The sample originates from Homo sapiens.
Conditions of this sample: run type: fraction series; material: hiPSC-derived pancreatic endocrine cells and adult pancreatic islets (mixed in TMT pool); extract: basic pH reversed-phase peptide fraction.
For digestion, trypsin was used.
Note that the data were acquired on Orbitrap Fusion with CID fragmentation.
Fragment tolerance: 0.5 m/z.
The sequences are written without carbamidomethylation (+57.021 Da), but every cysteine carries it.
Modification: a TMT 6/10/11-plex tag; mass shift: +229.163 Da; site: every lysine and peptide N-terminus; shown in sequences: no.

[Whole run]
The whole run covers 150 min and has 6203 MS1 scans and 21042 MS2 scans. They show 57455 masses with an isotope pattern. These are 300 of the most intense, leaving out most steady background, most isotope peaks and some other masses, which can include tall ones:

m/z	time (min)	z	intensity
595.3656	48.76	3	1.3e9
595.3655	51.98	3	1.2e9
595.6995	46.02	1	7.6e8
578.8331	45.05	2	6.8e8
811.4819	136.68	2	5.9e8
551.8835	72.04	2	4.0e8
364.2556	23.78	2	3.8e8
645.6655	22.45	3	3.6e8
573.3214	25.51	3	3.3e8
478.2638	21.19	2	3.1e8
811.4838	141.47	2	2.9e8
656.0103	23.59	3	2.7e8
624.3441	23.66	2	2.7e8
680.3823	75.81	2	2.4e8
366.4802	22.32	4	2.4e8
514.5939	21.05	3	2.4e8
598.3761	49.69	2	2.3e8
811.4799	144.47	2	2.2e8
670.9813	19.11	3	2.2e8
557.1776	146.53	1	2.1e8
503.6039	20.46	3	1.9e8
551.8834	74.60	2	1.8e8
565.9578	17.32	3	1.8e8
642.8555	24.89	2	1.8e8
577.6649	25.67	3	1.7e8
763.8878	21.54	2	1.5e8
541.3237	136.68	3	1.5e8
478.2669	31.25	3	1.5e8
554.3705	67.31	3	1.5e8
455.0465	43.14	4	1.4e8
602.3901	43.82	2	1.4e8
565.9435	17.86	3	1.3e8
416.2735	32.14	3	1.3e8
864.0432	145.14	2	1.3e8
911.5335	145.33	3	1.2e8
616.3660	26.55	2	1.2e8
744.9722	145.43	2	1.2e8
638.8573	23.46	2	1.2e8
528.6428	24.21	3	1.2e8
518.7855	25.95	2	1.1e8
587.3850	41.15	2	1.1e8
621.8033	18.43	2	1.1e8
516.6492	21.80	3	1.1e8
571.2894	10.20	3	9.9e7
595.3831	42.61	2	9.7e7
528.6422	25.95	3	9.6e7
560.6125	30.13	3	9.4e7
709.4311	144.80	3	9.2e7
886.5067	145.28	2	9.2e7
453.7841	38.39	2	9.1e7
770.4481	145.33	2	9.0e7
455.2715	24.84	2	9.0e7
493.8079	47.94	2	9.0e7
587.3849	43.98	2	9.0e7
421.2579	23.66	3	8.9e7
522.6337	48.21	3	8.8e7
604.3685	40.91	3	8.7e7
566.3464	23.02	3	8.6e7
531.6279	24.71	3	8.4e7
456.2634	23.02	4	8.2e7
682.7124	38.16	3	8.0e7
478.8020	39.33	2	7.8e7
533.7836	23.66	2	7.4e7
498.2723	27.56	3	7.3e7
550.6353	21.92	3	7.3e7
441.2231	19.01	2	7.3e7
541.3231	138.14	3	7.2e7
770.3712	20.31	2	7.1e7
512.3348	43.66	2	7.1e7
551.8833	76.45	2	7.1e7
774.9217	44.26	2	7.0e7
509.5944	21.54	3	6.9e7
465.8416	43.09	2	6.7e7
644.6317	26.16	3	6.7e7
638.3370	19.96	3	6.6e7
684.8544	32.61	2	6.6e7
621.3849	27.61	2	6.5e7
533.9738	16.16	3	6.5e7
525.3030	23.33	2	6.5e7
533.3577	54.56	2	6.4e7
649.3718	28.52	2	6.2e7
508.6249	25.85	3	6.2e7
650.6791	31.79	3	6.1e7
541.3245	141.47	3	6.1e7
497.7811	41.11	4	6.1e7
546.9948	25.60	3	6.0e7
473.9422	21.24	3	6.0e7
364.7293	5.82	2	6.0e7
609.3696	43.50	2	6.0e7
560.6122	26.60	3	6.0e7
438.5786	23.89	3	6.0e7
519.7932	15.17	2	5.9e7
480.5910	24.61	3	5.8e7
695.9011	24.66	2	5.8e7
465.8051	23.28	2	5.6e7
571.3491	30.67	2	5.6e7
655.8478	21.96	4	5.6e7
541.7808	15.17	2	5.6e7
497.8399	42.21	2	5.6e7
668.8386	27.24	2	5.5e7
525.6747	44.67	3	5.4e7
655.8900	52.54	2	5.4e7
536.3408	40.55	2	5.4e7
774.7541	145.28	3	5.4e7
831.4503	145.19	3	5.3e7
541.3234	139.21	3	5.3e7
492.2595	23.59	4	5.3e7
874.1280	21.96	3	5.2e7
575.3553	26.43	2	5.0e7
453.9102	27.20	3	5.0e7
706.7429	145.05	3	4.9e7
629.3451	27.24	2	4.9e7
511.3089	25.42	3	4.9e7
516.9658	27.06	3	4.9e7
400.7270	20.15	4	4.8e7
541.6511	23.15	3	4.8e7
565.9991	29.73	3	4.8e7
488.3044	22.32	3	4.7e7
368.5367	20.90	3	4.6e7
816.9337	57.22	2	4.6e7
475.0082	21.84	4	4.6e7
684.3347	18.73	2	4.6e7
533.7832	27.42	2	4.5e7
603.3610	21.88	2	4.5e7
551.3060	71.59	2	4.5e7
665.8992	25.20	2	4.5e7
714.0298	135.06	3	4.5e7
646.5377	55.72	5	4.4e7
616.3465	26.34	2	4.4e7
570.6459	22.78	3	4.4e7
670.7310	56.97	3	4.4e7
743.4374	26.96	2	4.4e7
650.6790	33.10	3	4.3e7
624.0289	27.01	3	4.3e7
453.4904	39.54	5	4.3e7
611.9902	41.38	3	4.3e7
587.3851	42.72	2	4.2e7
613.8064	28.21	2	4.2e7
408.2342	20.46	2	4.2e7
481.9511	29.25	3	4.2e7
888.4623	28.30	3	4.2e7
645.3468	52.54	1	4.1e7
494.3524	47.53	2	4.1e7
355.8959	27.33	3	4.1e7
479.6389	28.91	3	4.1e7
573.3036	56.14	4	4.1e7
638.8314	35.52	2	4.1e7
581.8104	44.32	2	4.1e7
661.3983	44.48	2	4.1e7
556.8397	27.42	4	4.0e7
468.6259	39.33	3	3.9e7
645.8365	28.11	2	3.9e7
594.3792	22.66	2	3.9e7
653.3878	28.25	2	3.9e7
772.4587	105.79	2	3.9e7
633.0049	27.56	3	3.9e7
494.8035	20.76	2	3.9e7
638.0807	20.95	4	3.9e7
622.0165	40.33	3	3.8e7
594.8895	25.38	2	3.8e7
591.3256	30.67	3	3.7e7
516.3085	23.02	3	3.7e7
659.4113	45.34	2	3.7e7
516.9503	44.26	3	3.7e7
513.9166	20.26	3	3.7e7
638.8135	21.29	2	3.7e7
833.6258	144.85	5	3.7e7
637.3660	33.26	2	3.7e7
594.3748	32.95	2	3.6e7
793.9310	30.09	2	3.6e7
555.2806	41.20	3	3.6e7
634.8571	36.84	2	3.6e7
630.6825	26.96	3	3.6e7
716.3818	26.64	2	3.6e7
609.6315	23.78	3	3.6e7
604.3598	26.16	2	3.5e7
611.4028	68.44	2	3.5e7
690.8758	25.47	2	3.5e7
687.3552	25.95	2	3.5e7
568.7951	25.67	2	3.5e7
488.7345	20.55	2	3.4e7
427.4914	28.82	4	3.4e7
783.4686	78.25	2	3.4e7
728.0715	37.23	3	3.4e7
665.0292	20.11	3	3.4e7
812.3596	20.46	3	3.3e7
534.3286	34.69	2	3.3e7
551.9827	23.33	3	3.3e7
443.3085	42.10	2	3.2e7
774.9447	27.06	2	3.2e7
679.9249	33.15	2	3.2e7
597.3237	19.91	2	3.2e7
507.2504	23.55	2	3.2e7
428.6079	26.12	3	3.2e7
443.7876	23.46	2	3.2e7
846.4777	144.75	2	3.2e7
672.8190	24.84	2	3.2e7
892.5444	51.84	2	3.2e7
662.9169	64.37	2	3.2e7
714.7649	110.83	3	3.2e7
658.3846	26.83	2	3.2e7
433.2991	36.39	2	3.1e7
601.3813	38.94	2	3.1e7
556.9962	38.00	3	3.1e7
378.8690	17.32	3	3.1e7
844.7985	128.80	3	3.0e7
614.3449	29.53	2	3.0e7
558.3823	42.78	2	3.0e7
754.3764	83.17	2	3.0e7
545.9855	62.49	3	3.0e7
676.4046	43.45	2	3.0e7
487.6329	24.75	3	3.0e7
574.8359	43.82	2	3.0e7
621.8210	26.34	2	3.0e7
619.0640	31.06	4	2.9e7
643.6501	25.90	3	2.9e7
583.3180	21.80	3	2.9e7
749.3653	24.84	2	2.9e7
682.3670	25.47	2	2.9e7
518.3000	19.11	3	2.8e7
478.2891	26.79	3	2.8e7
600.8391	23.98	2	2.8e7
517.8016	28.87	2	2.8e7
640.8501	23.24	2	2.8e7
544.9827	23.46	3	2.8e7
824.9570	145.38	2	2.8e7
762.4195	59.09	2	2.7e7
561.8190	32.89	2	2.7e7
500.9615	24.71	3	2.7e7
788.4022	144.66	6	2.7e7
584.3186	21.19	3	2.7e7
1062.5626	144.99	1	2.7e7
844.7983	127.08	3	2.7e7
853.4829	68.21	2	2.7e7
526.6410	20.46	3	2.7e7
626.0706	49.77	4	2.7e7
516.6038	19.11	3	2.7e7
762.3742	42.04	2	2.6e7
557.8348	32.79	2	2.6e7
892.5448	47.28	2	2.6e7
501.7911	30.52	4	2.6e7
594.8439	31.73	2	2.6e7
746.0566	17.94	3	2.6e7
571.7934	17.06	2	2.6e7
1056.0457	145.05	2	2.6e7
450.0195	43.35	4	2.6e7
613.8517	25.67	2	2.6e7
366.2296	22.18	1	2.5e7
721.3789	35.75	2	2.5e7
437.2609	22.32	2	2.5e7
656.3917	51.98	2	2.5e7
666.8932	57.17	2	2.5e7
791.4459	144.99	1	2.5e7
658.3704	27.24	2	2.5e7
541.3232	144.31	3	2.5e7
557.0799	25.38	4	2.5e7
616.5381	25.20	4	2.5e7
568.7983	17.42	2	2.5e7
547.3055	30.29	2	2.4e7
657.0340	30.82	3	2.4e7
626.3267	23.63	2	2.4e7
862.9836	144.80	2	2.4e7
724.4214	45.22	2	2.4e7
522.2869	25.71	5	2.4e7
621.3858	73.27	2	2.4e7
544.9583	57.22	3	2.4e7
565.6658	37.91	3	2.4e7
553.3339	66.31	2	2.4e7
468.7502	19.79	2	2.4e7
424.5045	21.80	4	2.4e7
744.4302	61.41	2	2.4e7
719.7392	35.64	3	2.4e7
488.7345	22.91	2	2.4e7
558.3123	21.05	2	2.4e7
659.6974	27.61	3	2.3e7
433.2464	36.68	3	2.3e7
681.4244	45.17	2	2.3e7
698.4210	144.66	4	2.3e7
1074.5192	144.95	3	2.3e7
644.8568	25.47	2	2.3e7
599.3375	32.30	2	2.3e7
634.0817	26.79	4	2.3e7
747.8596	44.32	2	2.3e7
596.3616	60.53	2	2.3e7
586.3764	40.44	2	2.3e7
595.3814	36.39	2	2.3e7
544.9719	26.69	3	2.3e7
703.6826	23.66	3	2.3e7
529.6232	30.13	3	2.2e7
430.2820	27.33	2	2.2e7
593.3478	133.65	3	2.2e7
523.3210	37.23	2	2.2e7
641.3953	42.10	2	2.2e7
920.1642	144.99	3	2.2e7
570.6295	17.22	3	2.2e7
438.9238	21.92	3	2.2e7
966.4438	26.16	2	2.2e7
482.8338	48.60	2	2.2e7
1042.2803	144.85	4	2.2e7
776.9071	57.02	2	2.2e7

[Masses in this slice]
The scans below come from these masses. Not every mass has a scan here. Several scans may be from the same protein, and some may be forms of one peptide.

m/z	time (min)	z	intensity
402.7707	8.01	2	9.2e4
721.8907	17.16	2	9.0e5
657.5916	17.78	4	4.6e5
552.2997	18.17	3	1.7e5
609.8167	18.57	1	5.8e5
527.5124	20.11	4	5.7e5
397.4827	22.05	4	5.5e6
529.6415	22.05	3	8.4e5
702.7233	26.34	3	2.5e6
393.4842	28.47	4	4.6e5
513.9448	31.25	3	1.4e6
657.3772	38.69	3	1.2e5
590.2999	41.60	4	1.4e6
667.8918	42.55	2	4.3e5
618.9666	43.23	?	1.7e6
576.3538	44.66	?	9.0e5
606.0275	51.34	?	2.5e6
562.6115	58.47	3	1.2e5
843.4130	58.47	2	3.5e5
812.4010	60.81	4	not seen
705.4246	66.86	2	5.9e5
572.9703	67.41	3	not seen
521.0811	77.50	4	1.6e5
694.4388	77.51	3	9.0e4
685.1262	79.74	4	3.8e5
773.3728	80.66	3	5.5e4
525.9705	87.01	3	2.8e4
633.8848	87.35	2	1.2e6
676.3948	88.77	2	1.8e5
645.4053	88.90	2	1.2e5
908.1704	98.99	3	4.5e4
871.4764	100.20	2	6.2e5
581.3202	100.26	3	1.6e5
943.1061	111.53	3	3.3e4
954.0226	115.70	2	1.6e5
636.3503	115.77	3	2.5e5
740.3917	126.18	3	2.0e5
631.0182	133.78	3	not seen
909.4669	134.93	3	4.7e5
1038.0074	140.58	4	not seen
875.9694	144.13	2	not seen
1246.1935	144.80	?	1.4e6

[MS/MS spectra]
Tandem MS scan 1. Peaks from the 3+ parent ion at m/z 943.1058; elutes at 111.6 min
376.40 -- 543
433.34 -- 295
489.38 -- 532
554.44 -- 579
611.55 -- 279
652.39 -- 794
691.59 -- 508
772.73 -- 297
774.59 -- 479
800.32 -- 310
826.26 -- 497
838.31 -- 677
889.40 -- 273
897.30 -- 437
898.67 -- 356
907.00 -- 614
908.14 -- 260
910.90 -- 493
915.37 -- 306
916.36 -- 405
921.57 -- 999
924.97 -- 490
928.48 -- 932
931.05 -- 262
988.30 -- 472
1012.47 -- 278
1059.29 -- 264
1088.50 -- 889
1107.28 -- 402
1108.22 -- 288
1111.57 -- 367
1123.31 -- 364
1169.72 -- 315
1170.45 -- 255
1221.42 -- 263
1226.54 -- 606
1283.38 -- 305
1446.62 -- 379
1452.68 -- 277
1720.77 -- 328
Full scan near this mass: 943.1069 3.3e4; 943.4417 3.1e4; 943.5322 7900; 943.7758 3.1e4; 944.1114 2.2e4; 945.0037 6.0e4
Fragment annotation:
376.40,y1 +K
489.38,y2 +L
652.39,y3 +Y
838.31,y4 +W
554.44,y7^2+ +PGD
1221.42,y9 +GG
611.55,y9^2+
691.59,y10^2+ +C
772.73,y11^2+ +Y
800.32,b5
1123.31,b7 +CY
1283.38,b8 +C
1446.62,b9 +Y
1720.77,b12 +CGG
1088.50,b16^2+
1169.72,b17^2+ +Y
1226.54,b18^2+ +L
Putative peptide: TNVQQCYCYCGGPGDWYLK (confidence 0.99)
Source protein: Metal-response element-binding transcription factor 2 (MTF2, Q9Y483)

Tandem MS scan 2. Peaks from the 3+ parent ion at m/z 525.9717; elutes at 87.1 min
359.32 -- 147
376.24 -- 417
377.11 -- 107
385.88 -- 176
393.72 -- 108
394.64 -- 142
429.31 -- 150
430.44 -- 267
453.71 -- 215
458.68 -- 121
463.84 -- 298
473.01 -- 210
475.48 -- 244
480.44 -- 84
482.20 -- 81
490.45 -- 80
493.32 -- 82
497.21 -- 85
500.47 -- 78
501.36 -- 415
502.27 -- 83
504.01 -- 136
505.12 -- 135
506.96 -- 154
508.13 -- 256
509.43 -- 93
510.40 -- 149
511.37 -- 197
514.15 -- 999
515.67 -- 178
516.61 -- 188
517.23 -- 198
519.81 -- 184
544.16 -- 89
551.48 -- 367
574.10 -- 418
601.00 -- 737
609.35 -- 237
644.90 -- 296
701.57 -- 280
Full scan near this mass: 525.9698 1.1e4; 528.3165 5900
Fragment annotation:
359.32,y3 +ALR
430.44,y4 +A
501.36,y5 +A
574.10,b9^2+
701.57,y7 or b4
502.27,y5 isotope
Putative peptide: LEQTSSSLAAALR (confidence 0.45)
Source protein: Caskin-2 (CASKIN2, Q8WXE0), if the peptide is right

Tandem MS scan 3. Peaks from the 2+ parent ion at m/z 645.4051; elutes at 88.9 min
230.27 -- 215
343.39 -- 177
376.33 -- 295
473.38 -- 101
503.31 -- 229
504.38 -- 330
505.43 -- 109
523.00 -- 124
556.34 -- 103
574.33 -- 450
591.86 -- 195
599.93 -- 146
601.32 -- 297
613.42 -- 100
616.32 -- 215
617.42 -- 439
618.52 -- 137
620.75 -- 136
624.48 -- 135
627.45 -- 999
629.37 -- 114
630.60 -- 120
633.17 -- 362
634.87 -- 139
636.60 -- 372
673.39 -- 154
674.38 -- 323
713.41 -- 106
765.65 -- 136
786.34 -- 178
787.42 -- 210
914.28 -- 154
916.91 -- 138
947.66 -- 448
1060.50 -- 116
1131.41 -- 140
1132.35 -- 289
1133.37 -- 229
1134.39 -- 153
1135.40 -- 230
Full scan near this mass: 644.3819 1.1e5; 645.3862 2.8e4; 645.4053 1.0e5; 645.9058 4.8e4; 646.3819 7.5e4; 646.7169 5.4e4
Fragment annotation:
376.33,y1 +K
504.38,y3 +GA
617.42,y4 +L
674.38,y5 +G
787.42,y6 +L
947.66,y7 +C
343.39,b1 +L
503.31,b2 +C
616.32,b3 +L
673.39,b4 +G
786.34,b5 +L
636.60,precursor-H2O^2+
505.43,y3 isotope
618.52,y4 isotope
Putative peptide: LCLGLGAK (confidence 0.99)
Source protein: Pleckstrin homology domain-containing family H member 3 (PLEKHH3, Q7Z736)

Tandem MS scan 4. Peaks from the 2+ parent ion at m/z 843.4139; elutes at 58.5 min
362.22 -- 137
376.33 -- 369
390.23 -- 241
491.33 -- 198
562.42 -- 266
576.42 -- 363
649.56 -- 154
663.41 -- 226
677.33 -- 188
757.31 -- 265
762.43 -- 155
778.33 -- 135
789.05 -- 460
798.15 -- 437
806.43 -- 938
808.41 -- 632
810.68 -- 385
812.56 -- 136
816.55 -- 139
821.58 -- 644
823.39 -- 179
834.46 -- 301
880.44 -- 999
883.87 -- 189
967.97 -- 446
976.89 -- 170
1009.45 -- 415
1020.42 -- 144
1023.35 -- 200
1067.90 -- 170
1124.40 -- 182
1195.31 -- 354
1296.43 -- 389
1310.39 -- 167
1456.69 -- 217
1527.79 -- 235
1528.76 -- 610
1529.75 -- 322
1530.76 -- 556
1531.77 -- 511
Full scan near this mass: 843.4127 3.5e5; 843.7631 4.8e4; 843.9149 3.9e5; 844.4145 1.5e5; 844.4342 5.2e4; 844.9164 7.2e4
Fragment annotation:
376.33,y1 +K
562.42,y2 +W
663.41,y3 +T
823.39,y4 +C
880.44,y5 +G
1009.45,y6 +E
1195.31,y7 +W
1296.43,y8 +T
390.23,b1 +C
491.33,b2 +T
677.33,b3 +W
806.43,b4 +E
1023.35,b6 +GC
1124.40,b7 +T
1310.39,b8 +W
362.22,a1
778.33,a4
834.46,precursor-H2O^2+
Putative peptide: CTWEGCTWK (confidence 0.99)
Source protein: Krueppel-like factor 3 (KLF3, P57682) (or a close relative)

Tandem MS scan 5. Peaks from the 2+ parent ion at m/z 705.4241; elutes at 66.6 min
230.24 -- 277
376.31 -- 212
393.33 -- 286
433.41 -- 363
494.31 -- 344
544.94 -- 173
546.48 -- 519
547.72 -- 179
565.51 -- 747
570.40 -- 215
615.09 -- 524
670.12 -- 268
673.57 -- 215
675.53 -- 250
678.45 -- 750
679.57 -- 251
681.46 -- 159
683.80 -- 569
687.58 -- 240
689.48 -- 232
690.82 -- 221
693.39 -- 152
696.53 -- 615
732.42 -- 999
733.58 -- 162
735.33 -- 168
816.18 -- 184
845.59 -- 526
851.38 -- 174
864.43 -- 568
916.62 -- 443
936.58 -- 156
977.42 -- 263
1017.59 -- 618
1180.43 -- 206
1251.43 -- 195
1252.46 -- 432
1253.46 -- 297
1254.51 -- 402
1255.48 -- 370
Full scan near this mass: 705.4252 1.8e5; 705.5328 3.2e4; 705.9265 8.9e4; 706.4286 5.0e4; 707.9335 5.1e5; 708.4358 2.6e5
Fragment annotation:
376.31,y1 +K
433.41,y2 +G
546.48,y3 +L
675.53,y4 +E
732.42,y5 +G
845.59,y6 +I
916.62,y7 +A
1017.59,y8 +T
393.33,b1 +Y
494.31,b2 +T
565.51,b3 +A
678.45,b4 +I
735.33,b5 +G
864.43,b6 +E
977.42,b7 +L
696.53,precursor-H2O^2+
679.57,b4 isotope
733.58,y5 isotope
Putative peptide: YTAIGELGK (confidence 0.99)
Source protein: Pseudouridylate synthase TRUB1 (TRUB1, Q8WWH5)

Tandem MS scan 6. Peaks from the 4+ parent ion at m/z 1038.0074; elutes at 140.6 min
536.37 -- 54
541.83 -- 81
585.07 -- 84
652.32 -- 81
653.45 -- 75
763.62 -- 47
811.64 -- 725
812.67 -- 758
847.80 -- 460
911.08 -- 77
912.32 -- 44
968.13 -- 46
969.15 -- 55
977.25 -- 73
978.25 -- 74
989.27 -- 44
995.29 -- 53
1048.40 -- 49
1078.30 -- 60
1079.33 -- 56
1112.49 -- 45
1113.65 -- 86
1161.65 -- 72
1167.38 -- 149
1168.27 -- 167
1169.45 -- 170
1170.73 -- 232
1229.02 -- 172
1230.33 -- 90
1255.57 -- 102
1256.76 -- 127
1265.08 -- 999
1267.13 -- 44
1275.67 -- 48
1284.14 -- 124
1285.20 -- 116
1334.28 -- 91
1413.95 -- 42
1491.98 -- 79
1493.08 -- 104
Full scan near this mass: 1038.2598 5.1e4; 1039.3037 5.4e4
Fragment annotation:
1167.38,y7
811.64,y9^2+ +PK
911.08,y11^2+ +QA
968.13,y12^2+ +N
1112.49,y14^2+ +EC
1284.14,y17^2+ +DLN[Deamidated]
652.32,b4
977.25,b7 +PDI
1078.30,b8 +T
1229.02,b20^2+
1255.57,b21-H2O^2+
Putative peptide: TGYTPDITGTSCVDLN[Deamidated]ECNQAPKPCNFICK (confidence 0.45); else TGYTPDITGTSCVDLNECN[Deamidated]QAPKPCNFICK (confidence 0.20)
Too few site-determining ions to place the modification firmly.
Source protein: Fibrillin-1 (FBN1, P35555), if the peptide is right

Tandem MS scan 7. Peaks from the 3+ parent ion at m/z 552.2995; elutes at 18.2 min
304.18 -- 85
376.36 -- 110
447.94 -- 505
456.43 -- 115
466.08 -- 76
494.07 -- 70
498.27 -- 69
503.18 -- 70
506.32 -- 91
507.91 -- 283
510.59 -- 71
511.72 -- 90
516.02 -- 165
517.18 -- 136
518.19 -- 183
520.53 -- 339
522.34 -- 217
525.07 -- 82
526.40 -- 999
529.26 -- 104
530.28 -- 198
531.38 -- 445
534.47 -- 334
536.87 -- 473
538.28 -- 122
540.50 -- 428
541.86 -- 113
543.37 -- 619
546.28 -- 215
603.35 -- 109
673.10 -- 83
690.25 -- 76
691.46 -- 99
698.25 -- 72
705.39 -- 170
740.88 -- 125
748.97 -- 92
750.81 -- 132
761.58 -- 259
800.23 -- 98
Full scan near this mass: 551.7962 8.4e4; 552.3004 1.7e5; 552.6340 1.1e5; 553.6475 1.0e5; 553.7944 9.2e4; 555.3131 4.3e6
Fragment annotation:
506.32,y4
603.35,y5 +P
690.25,y6 +S
538.28,y10^2+
447.94,b6^2+
705.39,b11^2+
740.88,b12^2+ +A
691.46,b4-NH3
761.58,y7 or b5-H2O
Putative peptide: RPPQADASPPYAR (confidence 0.99)
Source protein: Zinc finger protein 219 (ZNF219, Q9P2Y4)

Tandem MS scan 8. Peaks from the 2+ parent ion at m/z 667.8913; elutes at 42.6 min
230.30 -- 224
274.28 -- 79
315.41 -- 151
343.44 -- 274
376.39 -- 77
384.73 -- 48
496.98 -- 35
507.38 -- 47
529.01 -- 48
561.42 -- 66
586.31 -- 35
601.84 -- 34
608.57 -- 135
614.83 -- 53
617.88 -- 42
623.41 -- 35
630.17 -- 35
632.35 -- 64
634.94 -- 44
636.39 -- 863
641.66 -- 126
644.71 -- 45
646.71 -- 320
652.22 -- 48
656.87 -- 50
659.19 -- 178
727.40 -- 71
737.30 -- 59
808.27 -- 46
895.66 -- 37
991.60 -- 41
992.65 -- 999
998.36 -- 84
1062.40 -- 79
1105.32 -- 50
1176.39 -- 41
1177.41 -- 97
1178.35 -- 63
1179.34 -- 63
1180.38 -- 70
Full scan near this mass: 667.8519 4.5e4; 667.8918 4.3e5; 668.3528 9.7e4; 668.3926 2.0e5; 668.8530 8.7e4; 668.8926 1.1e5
Fragment annotation:
376.39,y1 +K
507.38,y2 +M
608.57,y3 +T
895.66,y6 +SAE
992.65,y7 +P
496.98,y7^2+
343.44,b1 +L
727.40,b5
315.41,a1
659.19,precursor-H2O^2+
Putative peptide: LPSAETMK (confidence 0.99)
Source protein: Transmembrane protein 94 (TMEM94, Q12767)

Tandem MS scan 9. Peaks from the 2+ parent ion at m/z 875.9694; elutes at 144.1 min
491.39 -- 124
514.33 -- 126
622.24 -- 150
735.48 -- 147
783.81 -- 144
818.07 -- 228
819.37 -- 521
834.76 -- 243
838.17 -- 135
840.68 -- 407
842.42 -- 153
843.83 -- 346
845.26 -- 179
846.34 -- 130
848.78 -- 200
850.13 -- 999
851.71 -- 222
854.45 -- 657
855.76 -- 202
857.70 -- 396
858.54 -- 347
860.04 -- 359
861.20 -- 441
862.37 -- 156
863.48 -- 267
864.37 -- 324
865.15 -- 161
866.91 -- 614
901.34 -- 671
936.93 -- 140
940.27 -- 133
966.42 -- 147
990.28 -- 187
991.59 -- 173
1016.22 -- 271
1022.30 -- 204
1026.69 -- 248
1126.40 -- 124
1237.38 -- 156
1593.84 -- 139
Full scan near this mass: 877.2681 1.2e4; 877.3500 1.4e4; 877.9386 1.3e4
Fragment annotation:
514.33,y4
901.34,y8
1016.22,y9 +D
622.24,b3 +NFM
850.13,b5 +LD
1237.38,b9
866.91,precursor-H2O^2+
Putative peptide: NFMLDSNGELLIR (confidence 0.90)
Source protein: Contactin-1 (CNTN1, Q12860)

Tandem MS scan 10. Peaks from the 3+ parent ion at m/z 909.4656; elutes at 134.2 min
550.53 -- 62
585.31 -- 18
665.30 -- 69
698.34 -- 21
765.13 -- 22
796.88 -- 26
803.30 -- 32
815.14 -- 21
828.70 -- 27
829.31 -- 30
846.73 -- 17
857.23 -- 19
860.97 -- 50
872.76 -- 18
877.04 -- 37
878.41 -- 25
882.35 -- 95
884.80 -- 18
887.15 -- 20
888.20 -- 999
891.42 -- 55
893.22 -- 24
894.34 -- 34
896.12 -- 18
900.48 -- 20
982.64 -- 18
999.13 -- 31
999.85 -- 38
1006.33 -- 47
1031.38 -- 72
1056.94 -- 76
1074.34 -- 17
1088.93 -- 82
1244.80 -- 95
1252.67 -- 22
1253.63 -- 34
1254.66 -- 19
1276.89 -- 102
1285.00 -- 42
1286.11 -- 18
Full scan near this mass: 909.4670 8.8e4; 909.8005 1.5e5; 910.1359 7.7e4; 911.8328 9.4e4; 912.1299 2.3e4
Fragment annotation:
665.30,y5
803.30,y11^2+
585.31,b3 +NLQ
698.34,b4 +L
796.88,b9^2+
860.97,b10^2+ +Q
1088.93,b14^2+
1276.89,b17^2+ +LFD
891.42,y7-H2O
Putative peptide: NLQLFM[Oxidation]ENKQPEDDLFDR (confidence 0.90)
Source protein: DNA topoisomerase 1 (TOP1, P11387)

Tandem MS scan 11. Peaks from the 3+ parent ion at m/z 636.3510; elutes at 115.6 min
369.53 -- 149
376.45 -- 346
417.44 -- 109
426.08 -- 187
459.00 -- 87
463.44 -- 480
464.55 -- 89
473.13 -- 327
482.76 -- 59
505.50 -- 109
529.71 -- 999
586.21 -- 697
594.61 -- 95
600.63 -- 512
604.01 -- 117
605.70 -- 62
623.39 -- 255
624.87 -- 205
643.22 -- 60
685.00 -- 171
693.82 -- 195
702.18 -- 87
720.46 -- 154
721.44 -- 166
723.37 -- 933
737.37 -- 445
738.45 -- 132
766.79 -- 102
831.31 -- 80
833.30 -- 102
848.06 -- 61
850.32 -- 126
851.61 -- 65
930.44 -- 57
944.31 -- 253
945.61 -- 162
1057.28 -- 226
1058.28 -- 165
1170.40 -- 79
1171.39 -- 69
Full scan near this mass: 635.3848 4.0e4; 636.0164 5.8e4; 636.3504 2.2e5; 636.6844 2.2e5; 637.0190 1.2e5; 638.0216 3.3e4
Fragment annotation:
376.45,y1 +K
463.44,y2 +S
623.39,y3 +C
737.37,y4 +N
369.53,y4^2+
850.32,y5 +I
482.76,y6^2+ +I
831.31,b5
944.31,b6 +I
473.13,b6^2+
529.71,b7^2+ +I
586.21,b8^2+ +I
643.22,b9^2+ +N
723.37,b10^2+ +C
766.79,b11^2+ +S
464.55,y2 isotope
738.45,y4 isotope
Putative peptide: IM[Oxidation]PEDIIINCSK (confidence 0.99)
Source protein: DNA topoisomerase 1 (TOP1, P11387)

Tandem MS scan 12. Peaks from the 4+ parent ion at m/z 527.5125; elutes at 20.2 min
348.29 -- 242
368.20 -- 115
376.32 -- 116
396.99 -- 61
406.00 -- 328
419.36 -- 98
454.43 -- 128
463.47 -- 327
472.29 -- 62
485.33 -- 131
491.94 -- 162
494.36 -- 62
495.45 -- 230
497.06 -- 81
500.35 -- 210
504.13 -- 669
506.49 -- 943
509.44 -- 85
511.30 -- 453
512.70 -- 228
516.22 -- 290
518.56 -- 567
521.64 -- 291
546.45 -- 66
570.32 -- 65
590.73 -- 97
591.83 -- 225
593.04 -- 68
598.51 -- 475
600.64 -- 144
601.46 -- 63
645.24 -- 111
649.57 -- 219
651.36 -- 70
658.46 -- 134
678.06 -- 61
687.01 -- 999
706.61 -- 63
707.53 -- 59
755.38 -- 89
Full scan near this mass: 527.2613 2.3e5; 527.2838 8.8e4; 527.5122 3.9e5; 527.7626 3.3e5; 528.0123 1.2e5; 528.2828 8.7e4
Fragment annotation:
348.29,y3^2+ +KYR
406.00,y4^2+ +D
463.47,y5^2+ +D
600.64,y7^2+ +CD
658.46,y8^2+ +D
687.01,y9^2+ +G
755.38,y10^2+ +H
504.13,y10^3+
485.33,b3 +TPG
598.51,b4 +L
368.20,b5^2+ +H
454.43,b7^2+ +GD
645.24,b13^3+
591.83,b9^2+ or y7-H2O^2+
649.57,b10^2+ or y8-H2O^2+
Putative peptide: TPGLHGDCDDDKYR (confidence 0.99)
Source protein: Zinc finger protein-like 1 (ZFPL1, O95159)

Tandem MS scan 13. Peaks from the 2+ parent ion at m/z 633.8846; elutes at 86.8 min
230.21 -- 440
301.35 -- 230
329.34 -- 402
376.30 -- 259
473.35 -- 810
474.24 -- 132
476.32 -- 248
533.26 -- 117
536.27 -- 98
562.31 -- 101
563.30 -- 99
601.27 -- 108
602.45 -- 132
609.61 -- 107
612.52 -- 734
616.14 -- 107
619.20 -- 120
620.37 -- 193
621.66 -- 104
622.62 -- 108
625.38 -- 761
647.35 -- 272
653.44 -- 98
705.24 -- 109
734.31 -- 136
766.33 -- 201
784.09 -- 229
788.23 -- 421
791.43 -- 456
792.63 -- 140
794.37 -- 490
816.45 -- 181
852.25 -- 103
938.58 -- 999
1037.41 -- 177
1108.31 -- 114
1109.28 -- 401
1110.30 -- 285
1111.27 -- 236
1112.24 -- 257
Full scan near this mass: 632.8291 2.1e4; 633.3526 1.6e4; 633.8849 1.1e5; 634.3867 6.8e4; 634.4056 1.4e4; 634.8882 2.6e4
Fragment annotation:
376.30,y1 +K
473.35,y2 +P
620.37,y3 +F
734.31,y4 +N
791.43,y5 +G
938.58,y6 +F
329.34,b1 +V
476.32,b2 +F
533.26,b3 +G
647.35,b4 +N
794.37,b5 +F
602.45,y3-H2O
301.35,a1
474.24,y2 isotope
792.63,y5 isotope
Putative peptide: VFGNFPK (confidence 0.99)
Source protein: Glypican-3 (GPC3, P51654)

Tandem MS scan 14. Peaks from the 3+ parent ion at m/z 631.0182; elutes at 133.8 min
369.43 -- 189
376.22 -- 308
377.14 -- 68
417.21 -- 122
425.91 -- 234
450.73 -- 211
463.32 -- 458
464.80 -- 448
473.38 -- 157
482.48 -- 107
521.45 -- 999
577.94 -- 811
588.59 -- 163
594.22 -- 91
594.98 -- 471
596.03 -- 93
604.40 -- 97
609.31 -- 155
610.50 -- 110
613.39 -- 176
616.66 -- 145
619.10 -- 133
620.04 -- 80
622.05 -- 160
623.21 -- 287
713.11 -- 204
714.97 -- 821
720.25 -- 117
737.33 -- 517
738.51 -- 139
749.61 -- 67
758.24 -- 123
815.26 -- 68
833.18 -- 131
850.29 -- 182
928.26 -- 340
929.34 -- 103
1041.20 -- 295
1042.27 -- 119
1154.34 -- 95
Compared with scan 11, this peptide measures about 16.00 Da lighter. The peaks in common include that scan's y1, y2, y3, y4, y5 and y6^2+. Moved by the same mass, divided by the ion's charge: scan 11's b5 to 815.26, b6 to 928.26, b6^2+ to 464.80, b7^2+ to 521.45, b8^2+ to 577.94.
Fragment annotation:
376.22,y1 +K
463.32,y2 +S
623.21,y3 +C
737.33,y4 +N
850.29,y5 +I
425.91,y5^2+
482.48,y6^2+ +I
815.26,b5
928.26,b6 +I
464.80,b6^2+
521.45,b7^2+ +I
577.94,b8^2+ +I
714.97,b10^2+ +NC
758.24,b11^2+ +S
720.25,y4-NH3
749.61,b11-H2O^2+
377.14,y1 isotope
738.51,y4 isotope
929.34,b6 isotope
Putative peptide: IMPEDIIINCSK (confidence 0.99)
Source protein: DNA topoisomerase 1 (TOP1, P11387)

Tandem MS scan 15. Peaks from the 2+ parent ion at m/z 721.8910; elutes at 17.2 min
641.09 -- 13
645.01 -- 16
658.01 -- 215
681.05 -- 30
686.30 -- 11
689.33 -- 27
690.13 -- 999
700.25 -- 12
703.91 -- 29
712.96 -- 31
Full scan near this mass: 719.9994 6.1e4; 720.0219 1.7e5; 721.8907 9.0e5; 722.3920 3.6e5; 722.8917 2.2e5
Fragment annotation:
712.96,precursor-H2O^2+
Putative peptide: SM[Oxidation]M[Oxidation]NLQTK (confidence 0.60)
Source protein: DNA topoisomerase 1 (TOP1, P11387), if the peptide is right

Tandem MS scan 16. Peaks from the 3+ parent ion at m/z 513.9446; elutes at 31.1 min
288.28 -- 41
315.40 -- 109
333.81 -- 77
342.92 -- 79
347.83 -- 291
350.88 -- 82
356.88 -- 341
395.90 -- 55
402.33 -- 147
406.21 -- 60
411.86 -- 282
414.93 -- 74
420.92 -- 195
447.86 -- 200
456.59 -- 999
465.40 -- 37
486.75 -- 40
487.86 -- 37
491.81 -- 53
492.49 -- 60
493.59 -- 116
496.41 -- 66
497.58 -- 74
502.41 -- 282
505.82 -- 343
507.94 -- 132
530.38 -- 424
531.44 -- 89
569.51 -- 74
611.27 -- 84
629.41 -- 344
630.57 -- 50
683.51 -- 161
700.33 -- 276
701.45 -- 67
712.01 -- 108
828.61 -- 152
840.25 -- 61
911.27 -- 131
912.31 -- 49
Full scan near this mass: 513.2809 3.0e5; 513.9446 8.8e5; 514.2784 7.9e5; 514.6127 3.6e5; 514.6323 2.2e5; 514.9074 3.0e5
Fragment annotation:
288.28,y2 +IR
402.33,y3 +N
530.38,y4 +Q
629.41,y5 +V
315.40,y5^2+
700.33,y6 +A
350.88,y6^2+
828.61,y7 +Q
414.93,y7^2+
465.40,y8^2+ +T
611.27,b3 +AM[Oxidation]Y
356.88,b4^2+ +T
840.25,b5 +Q
420.92,b5^2+
911.27,b6 +A
456.59,b6^2+
505.82,b7^2+ +V
683.51,b10^2+ +QNI
411.86,b5-H2O^2+
507.94,precursor-H2O^3+
531.44,y4 isotope
630.57,y5 isotope
701.45,y6 isotope
912.31,b6 isotope
Putative peptide: AM[Oxidation]YTQAVQNIR (confidence 0.99)
Source protein: Pancreatic lipase-related protein 2 (PNLIPRP2, P54317)

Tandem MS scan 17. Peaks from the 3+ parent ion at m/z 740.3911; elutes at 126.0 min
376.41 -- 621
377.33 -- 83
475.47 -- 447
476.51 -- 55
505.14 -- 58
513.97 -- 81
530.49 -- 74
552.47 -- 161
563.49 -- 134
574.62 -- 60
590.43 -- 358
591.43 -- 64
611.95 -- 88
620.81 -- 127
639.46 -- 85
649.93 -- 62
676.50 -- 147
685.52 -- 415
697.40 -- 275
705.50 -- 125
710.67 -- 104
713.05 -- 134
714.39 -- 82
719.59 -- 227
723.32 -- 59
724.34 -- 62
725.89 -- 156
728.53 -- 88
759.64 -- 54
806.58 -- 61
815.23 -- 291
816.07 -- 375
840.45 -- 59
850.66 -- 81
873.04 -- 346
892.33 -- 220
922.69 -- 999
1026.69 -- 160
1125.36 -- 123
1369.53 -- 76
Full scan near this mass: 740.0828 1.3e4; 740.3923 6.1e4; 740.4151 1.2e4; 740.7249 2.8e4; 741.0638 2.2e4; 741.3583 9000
Fragment annotation:
376.41,y1 +K
475.47,y2 +V
590.43,y3 +D
850.66,y5 +LF
552.47,b4
639.46,b5 +S
840.45,b8 +GGS
1026.69,b10 +GE
513.97,b10^2+
563.49,b11^2+ +V
620.81,b12^2+ +D
685.52,b13^2+ +E
873.04,b16^2+ +LFD
922.69,b17^2+ +V
719.59,y4-H2O
505.14,b10-H2O^2+
611.95,b12-H2O^2+
676.50,b13-H2O^2+
806.58,b15-H2O^2+
377.33,y1 isotope
476.51,y2 isotope
591.43,y3 isotope
Putative peptide: PGPASGGSGEVDELFDVK (confidence 0.99)
Source protein: Coatomer subunit epsilon (COPE, O14579)

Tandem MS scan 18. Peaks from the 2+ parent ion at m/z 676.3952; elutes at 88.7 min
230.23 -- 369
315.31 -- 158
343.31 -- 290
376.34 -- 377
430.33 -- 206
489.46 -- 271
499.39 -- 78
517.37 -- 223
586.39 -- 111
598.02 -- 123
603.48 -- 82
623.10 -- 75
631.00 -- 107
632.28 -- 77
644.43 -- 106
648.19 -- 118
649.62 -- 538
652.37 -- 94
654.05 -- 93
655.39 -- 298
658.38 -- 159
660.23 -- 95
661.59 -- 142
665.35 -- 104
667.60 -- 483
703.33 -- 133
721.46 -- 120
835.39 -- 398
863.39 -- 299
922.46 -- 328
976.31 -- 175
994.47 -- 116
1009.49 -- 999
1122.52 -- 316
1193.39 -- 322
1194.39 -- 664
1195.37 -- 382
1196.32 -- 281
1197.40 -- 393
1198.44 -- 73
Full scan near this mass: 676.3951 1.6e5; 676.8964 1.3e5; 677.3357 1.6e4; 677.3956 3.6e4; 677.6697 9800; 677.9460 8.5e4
Fragment annotation:
376.34,y1 +K
489.46,y2 +L
649.62,y3 +C
835.39,y4 +W
922.46,y5 +S
1009.49,y6 +S
343.31,b1 +L
430.33,b2 +S
517.37,b3 +S
703.33,b4 +W
863.39,b5 +C
976.31,b6 +L
632.28,y3-NH3
499.39,b3-H2O
315.31,a1
667.60,precursor-H2O^2+
Putative peptide: LSSWCLK (confidence 0.99)
Source protein: Hamartin (TSC1, Q92574)

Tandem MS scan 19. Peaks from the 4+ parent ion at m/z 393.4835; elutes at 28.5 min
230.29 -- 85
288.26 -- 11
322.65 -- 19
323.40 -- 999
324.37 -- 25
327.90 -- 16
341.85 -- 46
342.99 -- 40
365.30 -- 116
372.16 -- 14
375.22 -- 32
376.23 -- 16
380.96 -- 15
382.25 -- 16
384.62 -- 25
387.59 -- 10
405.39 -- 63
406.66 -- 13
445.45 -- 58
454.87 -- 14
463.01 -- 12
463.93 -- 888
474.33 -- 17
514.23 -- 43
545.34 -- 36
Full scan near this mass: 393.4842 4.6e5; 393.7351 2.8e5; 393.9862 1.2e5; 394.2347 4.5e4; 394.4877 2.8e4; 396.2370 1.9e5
Fragment annotation:
323.40,y3^2+ +LRK
445.45,y5^2+ +ED
545.34,b3 +MLA
341.85,b4^2+ +H
463.93,b6^2+ +ED
Putative peptide: MLAHEDLRK (confidence 0.99)
Source protein: ADP-ribosylation factor-like protein 5A (ARL5A, Q9Y689) (or a close relative)

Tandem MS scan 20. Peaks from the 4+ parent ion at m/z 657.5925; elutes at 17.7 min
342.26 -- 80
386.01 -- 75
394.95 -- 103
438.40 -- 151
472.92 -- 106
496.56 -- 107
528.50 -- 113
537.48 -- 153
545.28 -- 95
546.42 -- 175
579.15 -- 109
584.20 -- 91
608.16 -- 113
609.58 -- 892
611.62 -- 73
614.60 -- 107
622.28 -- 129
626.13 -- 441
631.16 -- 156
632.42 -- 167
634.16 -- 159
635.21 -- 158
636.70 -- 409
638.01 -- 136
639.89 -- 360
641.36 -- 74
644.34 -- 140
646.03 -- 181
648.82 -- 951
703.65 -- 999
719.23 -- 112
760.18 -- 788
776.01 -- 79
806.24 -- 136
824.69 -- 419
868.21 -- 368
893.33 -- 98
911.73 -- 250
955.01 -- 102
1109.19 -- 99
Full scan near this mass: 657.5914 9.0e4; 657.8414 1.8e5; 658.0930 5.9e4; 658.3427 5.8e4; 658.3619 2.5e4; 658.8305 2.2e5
Fragment annotation:
634.16,y5
609.58,y8^2+ +PEK
703.65,y10^2+ +ST
760.18,y11^2+ +L
824.69,y12^2+ +E
868.21,y13^2+ +S
579.15,y13^3+
911.73,y14^2+ +S
608.16,y14^3+
955.01,y15^2+ +S
545.28,b5
719.23,b7 +SS
806.24,b8 +S
893.33,b9 +S
611.62,b12^2+ +SEL
776.01,b20^3+
Putative peptide: GGGGSSSSSSELSTPEKPPHQR (confidence 0.99)
Source protein: Hamartin (TSC1, Q92574)

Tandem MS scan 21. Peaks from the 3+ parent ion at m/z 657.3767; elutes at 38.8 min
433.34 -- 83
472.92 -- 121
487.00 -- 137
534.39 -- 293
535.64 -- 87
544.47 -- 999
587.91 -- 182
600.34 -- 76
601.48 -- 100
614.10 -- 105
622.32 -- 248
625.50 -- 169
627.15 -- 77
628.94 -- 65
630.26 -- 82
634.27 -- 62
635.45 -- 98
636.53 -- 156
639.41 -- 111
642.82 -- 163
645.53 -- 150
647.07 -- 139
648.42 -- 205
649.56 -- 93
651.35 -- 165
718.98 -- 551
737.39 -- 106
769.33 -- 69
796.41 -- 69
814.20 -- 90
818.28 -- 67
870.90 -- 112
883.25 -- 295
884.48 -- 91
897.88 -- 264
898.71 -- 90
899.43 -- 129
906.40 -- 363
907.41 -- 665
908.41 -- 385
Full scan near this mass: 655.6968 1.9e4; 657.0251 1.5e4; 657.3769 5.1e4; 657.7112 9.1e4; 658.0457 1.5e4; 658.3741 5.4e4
Fragment annotation:
433.34,y2 +GK
534.39,y3 +T
796.41,y5 +FD
487.00,b5^2+
544.47,b6^2+ +D
587.91,b7^2+ +S
718.98,b9^2+ +FD
769.33,b10^2+ +T
Putative peptide: SKQGLDSFDTGK (confidence 0.99)
Source protein: Elongin-A (ELOA, Q14241)

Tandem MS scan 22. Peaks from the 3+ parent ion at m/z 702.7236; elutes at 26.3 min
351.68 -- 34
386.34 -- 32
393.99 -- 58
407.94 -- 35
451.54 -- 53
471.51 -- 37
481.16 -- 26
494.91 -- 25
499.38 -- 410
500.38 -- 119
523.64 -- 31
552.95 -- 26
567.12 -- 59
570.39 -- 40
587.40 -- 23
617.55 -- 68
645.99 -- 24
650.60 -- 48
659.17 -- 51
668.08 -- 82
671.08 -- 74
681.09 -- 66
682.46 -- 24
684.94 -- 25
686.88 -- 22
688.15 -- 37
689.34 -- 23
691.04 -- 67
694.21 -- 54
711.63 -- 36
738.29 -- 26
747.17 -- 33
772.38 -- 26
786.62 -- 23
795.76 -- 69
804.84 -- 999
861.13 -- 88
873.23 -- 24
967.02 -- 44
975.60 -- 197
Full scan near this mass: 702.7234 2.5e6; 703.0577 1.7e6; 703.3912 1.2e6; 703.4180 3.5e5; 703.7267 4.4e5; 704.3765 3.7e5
Fragment annotation:
386.34,y3 +PNR
499.38,y4 +L
772.38,y7 +SAD
587.40,b1 +K
617.55,b8^2+
668.08,b9^2+ +T
711.63,b10^2+ +S
804.84,b12^2+ +AD
861.13,b13^2+ +L
786.62,a3
500.38,y4 isotope
Putative peptide: KNISSGSTTSADLPNR (confidence 0.99)
Source protein: Spindle and centriole-associated protein 1 (SPICE1, Q8N0Z3)

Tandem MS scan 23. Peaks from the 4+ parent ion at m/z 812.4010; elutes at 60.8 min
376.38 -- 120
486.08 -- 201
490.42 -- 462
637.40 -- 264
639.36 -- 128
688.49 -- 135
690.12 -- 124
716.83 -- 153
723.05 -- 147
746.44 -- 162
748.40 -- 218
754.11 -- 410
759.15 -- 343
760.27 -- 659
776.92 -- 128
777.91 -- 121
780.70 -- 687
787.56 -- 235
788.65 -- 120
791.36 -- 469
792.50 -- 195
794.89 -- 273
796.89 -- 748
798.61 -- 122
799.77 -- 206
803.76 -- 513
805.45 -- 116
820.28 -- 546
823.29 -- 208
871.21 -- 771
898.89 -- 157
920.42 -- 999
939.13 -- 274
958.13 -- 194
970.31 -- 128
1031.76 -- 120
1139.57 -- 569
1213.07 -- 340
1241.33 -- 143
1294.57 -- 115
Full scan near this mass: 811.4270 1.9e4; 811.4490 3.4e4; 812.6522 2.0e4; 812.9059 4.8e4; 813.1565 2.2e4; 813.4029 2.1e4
Fragment annotation:
376.38,y1 +K
490.42,y3 +GG
637.40,y4 +M[Oxidation]
823.29,y6 +GE
970.31,y7 +F
486.08,y7^2+
690.12,b11^2+
746.44,b12^2+ +I
820.28,b13^2+ +M[Oxidation]
1031.76,b17^2+
1213.07,b20^2+ +SQF
1241.33,b21^2+ +G
871.21,b22^3+ +E
939.13,b24^3+ +M[Oxidation]G
958.13,b25^3+ +G
748.40,y5-H2O
688.49,y17^3+ or b17^3+
Putative peptide: SNQLFNGHGGHIM[Oxidation]PPTQSQFGEM[Oxidation]GGK (confidence 0.90)
Source protein: Eukaryotic translation initiation factor 4 gamma 2 (EIF4G2, P78344)

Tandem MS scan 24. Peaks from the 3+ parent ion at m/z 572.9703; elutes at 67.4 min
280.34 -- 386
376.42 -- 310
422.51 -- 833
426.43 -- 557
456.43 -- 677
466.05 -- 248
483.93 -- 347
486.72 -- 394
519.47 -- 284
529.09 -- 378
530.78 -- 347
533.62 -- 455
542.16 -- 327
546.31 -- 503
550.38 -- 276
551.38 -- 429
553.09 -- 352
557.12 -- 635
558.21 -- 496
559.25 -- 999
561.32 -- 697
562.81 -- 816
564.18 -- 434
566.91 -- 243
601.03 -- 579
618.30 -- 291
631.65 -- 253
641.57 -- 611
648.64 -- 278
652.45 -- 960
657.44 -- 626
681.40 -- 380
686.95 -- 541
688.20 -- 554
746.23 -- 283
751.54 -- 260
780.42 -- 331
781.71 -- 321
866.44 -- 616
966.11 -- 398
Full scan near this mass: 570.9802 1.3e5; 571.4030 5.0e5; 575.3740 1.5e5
Fragment annotation:
559.25,y4
688.20,y5 +E
426.43,y6^2+ +Y
483.93,y7^2+ +D
533.62,y8^2+ +V
631.65,y10^2+ +PV
456.43,b2 +LL
652.45,b4 +PV
751.54,b5 +V
866.44,b6 +D
648.64,b9^2+ +YEH
566.91,precursor-H2O^3+
Putative peptide: LLPVVDYEHCSR (confidence 0.99)
Source protein: Chymotrypsin-like elastase family member 3B (CELA3B, P08861)

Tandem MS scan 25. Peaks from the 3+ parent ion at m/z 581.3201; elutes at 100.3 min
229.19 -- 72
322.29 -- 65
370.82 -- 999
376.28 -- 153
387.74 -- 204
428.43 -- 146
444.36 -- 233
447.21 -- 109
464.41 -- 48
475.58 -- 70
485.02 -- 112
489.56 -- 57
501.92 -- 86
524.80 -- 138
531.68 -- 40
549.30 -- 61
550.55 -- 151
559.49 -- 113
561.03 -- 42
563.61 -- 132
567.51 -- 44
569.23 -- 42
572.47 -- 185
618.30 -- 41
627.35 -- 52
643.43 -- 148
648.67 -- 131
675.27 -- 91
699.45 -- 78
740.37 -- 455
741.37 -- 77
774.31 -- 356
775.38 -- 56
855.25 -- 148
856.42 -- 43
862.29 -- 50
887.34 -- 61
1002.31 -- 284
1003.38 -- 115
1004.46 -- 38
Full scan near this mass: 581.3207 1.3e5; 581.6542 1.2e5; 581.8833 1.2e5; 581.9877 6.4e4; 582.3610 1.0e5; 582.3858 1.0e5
Fragment annotation:
447.21,y4
643.43,y6 +PV
322.29,y6^2+
740.37,y7 +P
370.82,y7^2+
855.25,y8 +D
428.43,y8^2+
485.02,y9^2+ +L
618.30,b3 +TTW
675.27,b4 +G
774.31,b5 +V
387.74,b5^2+
887.34,b6 +L
444.36,b6^2+
1002.31,b7 +D
501.92,b7^2+
550.55,b8^2+ +P
648.67,b10^2+ +PV
741.37,y7 isotope
856.42,y8 isotope
1003.38,b7 isotope
Putative peptide: TTWGVLDPPVGNTR (confidence 0.99)
Source protein: Serine/threonine-protein phosphatase 6 regulatory subunit 3 (PPP6R3, Q5H9R7)

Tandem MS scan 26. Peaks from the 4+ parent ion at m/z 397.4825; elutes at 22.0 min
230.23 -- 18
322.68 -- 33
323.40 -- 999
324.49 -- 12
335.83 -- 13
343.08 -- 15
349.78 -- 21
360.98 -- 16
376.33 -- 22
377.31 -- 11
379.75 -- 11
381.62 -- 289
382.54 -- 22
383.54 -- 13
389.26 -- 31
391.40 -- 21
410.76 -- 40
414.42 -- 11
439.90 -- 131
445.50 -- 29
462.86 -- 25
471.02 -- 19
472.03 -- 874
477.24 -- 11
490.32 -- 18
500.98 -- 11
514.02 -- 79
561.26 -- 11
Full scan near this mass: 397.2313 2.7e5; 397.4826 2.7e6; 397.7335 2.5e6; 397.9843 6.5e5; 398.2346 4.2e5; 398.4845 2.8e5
Relative to scan 19, this peptide measures about 16.00 Da heavier. The peaks in common include that scan's y3^2+ and y5^2+. Shifted by that mass, divided by the ion's charge: scan 19's b4^2+ to 349.78, b6^2+ to 472.03.
Fragment annotation:
376.33,y1 +K
323.40,y3^2+ +LR
445.50,y5^2+ +ED
514.02,y6^2+ +H
349.78,b4^2+
472.03,b6^2+ +ED
462.86,b6-H2O^2+
Putative peptide: M[Oxidation]LAHEDLRK (confidence 0.99)
Source protein: ADP-ribosylation factor-like protein 5A (ARL5A, Q9Y689) (or a close relative)

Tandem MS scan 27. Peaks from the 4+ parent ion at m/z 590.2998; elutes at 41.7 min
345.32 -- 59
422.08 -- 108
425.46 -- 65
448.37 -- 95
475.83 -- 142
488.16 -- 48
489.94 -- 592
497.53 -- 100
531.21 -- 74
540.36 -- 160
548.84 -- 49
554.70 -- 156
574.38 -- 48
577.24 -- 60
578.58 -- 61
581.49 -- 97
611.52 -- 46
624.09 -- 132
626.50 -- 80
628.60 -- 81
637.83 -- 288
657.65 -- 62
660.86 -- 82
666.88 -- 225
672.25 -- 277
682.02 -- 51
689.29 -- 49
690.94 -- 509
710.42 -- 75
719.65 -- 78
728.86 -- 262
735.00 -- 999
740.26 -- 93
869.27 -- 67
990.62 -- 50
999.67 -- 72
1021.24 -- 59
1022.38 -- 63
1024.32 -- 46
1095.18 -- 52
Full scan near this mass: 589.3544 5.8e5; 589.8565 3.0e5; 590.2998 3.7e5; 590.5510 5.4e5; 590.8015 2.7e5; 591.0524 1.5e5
Fragment annotation:
448.37,y3 +SWR
577.24,y4 +E
740.26,y5 +Y
869.27,y6 +E
626.50,y9^2+ +RPE
690.94,y10^2+ +E
345.32,b1 +D
425.46,b3^2+ +FK
489.94,b4^2+ +E
554.70,b5^2+ +E
497.53,b8^3+ +RPE
540.36,b9^3+ +E
637.83,b11^3+ +YE
999.67,b12^2+ +S
666.88,b12^3+
728.86,b13^3+ +W
990.62,b12-H2O^2+
Putative peptide: DFKEERPEEYESWR (confidence 0.99)
Source protein: Elongin-A (ELOA, Q14241)

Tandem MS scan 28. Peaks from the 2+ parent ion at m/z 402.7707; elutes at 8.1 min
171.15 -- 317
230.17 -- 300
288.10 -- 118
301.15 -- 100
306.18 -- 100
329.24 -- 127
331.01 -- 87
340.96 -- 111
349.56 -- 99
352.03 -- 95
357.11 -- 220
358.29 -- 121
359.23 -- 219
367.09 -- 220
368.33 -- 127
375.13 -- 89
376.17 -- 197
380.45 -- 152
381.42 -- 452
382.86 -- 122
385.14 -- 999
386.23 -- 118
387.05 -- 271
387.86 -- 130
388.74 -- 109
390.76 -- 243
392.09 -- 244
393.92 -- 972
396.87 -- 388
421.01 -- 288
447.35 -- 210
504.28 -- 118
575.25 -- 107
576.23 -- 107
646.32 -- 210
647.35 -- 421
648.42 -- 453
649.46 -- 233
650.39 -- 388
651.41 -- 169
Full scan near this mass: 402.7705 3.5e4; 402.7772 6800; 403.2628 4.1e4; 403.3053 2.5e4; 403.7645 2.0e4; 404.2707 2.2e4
Fragment annotation: -
Putative peptide: no confident match

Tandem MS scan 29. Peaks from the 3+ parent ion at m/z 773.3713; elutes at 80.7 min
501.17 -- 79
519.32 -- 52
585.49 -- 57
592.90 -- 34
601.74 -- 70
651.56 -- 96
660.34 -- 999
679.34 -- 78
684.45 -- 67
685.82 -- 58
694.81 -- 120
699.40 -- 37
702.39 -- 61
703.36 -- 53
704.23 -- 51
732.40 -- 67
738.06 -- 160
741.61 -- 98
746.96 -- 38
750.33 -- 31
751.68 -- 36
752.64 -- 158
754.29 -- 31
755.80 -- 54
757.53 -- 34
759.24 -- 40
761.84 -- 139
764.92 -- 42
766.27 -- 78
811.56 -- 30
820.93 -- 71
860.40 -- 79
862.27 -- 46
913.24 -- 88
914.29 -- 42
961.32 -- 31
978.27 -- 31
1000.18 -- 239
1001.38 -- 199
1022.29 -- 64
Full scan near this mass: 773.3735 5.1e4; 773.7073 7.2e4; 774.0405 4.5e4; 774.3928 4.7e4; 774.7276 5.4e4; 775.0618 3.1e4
Fragment annotation:
519.32,y5
766.27,y7 +SC
913.24,y8 +F
1000.18,y9 +S
732.40,b4
860.40,b5 +Q
660.34,b10^2+
694.81,b11-H2O^2+ or b11-NH3^2+
914.29,y8 isotope
Putative peptide: QNLFQTGSNVSFSCGGETR (confidence 0.99)
Source protein: Oxysterol-binding protein-related protein 3 (OSBPL3, Q9H4L5)

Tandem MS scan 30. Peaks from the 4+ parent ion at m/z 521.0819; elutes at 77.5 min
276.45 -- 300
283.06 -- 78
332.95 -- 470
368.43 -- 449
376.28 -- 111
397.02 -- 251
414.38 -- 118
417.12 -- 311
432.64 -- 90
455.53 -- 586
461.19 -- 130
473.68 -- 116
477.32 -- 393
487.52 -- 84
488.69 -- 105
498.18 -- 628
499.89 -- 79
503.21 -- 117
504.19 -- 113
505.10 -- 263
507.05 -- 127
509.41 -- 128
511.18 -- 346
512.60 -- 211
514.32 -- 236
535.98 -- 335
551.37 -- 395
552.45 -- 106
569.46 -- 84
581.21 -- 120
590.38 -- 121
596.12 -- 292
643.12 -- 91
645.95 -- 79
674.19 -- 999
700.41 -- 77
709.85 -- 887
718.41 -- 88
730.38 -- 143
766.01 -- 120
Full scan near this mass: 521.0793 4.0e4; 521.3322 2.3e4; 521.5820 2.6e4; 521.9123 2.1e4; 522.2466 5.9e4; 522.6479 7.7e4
Fragment annotation:
376.28,y1 +K
477.32,y2 +T
590.38,y3 +L
718.41,y4 +Q
596.12,y6^2+ +KD
674.19,y8^2+ +GV
709.85,y9^2+ +A
766.01,y10^2+ +L
511.18,y10^3+
414.38,b2 +IA
551.37,b3 +H
276.45,b3^2+
332.95,b4^2+ +L
368.43,b5^2+ +A
397.02,b6^2+ +G
455.53,b9^3+ +VKD
498.18,b10^3+ +Q
535.98,b11^3+ +L
417.12,b8^3+ or y5^2+
552.45,b3 isotope
Putative peptide: IAHLAGVKDQLTK (confidence 0.99)
Source protein: Nucleoprotein TPR (TPR, P12270)

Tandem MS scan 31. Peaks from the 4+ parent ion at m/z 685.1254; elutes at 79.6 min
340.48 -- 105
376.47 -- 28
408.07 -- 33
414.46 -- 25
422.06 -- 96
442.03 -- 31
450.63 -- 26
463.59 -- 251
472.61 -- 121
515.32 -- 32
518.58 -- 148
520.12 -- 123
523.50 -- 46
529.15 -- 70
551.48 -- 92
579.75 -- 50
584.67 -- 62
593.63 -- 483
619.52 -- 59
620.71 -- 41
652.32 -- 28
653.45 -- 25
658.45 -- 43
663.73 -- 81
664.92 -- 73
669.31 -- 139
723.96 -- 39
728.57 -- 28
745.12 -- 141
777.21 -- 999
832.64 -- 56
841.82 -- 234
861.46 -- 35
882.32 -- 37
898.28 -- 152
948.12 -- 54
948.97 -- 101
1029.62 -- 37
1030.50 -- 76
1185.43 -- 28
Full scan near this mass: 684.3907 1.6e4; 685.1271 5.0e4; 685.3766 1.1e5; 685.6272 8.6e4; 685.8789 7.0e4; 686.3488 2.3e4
Fragment annotation:
376.47,y1 +K
882.32,y5
728.57,y8^2+ +SEK
777.21,y9^2+ +P
518.58,y9^3+
841.82,y10^2+ +E
898.28,y11^2+ +L
948.97,y12^2+ +T
414.46,b2 +AL
551.48,b3 +H
340.48,b4^2+ +Q
422.06,b5^2+ +Y
472.61,b6^2+ +T
593.63,b8^2+ +LE
Putative peptide: ALHQYTLEPSEKPFDM[Oxidation]K (confidence 0.99)
Source protein: Coatomer subunit gamma-2 (COPG2, Q9UBF2)

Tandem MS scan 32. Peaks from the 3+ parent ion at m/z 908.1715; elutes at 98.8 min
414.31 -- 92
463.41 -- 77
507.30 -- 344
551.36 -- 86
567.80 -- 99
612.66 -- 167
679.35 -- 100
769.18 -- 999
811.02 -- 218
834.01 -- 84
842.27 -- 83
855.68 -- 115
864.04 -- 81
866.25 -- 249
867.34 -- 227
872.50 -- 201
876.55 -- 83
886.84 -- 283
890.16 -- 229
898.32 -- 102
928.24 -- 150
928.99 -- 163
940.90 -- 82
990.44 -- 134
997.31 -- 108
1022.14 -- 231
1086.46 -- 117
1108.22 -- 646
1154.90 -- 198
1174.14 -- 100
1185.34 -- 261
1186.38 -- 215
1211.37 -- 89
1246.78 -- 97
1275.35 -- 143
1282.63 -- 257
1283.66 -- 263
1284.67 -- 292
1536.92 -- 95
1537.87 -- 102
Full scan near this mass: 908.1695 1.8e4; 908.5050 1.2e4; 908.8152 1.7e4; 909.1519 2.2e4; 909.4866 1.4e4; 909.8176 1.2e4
Fragment annotation:
507.30,y2 +MK
769.18,y4 +FD
866.25,y5 +P
890.16,y11^2+
940.90,y12^2+ +T
1022.14,y13^2+ +Y
1086.46,y14^2+ +Q
1154.90,y15^2+ +H
1211.37,y16^2+ +L
414.31,b2 +AL
551.36,b3 +H
679.35,b4 +Q
842.27,b5 +Y
1185.34,b8 +TLE
1282.63,b9 +P
928.24,b12^2+ +SEK
1108.22,b15^2+ +PFD
463.41,b6-H2O^2+
1186.38,b8 isotope
Putative peptide: ALHQYTLEPSEKPFDMK as its M+1 isotope (confidence 0.99)
Source protein: Coatomer subunit gamma-2 (COPG2, Q9UBF2)

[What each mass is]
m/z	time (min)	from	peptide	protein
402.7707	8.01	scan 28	unknown	-
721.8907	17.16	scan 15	SM[Oxidation]M[Oxidation]NLQTK (uncertain)	TOP1, if the peptide is right
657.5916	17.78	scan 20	GGGGSSSSSSELSTPEKPPHQR	TSC1
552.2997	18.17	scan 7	RPPQADASPPYAR	ZNF219
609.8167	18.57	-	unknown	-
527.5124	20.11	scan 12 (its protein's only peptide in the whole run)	TPGLHGDCDDDKYR	ZFPL1 (rests on one peptide)
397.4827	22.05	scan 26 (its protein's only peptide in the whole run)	M[Oxidation]LAHEDLRK	ARL5A (or a close relative) (rests on one peptide)
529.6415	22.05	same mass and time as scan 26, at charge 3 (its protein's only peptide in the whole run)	M[Oxidation]LAHEDLRK	ARL5A (or a close relative) (rests on one peptide)
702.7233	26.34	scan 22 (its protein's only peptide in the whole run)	KNISSGSTTSADLPNR	SPICE1 (rests on one peptide)
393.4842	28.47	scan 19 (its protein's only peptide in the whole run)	MLAHEDLRK	ARL5A (or a close relative) (rests on one peptide)
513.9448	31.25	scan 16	AM[Oxidation]YTQAVQNIR	PNLIPRP2
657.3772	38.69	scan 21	SKQGLDSFDTGK	ELOA
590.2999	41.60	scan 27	DFKEERPEEYESWR	ELOA
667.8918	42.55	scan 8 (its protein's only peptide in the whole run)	LPSAETMK	TMEM94 (rests on one peptide)
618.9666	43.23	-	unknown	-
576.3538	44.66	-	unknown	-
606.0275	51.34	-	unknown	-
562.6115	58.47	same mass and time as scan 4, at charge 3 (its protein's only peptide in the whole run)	CTWEGCTWK	KLF3 (or a close relative) (rests on one peptide)
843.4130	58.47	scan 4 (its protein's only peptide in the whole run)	CTWEGCTWK	KLF3 (or a close relative) (rests on one peptide)
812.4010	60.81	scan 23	SNQLFNGHGGHIM[Oxidation]PPTQSQFGEM[Oxidation]GGK	EIF4G2
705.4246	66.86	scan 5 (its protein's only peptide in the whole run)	YTAIGELGK	TRUB1 (rests on one peptide)
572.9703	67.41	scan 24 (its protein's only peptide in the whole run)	LLPVVDYEHCSR	CELA3B (rests on one peptide)
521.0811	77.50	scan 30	IAHLAGVKDQLTK	TPR
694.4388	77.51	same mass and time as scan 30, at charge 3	IAHLAGVKDQLTK	TPR
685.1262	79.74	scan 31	ALHQYTLEPSEKPFDM[Oxidation]K	COPG2
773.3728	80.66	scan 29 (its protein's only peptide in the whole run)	QNLFQTGSNVSFSCGGETR	OSBPL3 (rests on one peptide)
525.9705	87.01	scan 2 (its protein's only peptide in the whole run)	LEQTSSSLAAALR (only a guess)	CASKIN2, if the peptide is right (rests on one peptide)
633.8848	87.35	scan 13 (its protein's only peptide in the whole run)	VFGNFPK	GPC3 (rests on one peptide)
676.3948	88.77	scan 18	LSSWCLK	TSC1
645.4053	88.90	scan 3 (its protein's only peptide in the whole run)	LCLGLGAK	PLEKHH3 (rests on one peptide)
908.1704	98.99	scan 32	ALHQYTLEPSEKPFDMK as its M+1 isotope	COPG2
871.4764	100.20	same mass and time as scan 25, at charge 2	TTWGVLDPPVGNTR	PPP6R3
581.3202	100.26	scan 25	TTWGVLDPPVGNTR	PPP6R3
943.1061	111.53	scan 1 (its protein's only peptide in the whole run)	TNVQQCYCYCGGPGDWYLK	MTF2 (rests on one peptide)
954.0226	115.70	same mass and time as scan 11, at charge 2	IM[Oxidation]PEDIIINCSK	TOP1
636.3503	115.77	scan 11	IM[Oxidation]PEDIIINCSK	TOP1
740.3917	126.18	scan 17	PGPASGGSGEVDELFDVK	COPE
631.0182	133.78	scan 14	IMPEDIIINCSK	TOP1
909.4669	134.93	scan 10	NLQLFM[Oxidation]ENKQPEDDLFDR	TOP1
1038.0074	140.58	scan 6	TGYTPDITGTSCVDLN[Deamidated]ECNQAPKPCNFICK (only a guess)	FBN1, if the peptide is right
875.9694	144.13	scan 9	NFMLDSNGELLIR	CNTN1
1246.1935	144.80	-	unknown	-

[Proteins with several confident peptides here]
- Scans 10, 11 and 14: 2 peptides of DNA topoisomerase 1 (TOP1, P11387). These scans cover residues 377-388 and 550-567 of its 765 residues. Scan 15 may belong here too.
- Scans 18 and 20: 2 peptides of Hamartin (TSC1, Q92574). These scans cover residues 161-167 and 1034-1055 of its 1164 residues.
- Scans 21 and 27: 2 peptides of Elongin-A (ELOA, Q14241). These scans cover residues 341-352 and 614-627 of its 772 residues.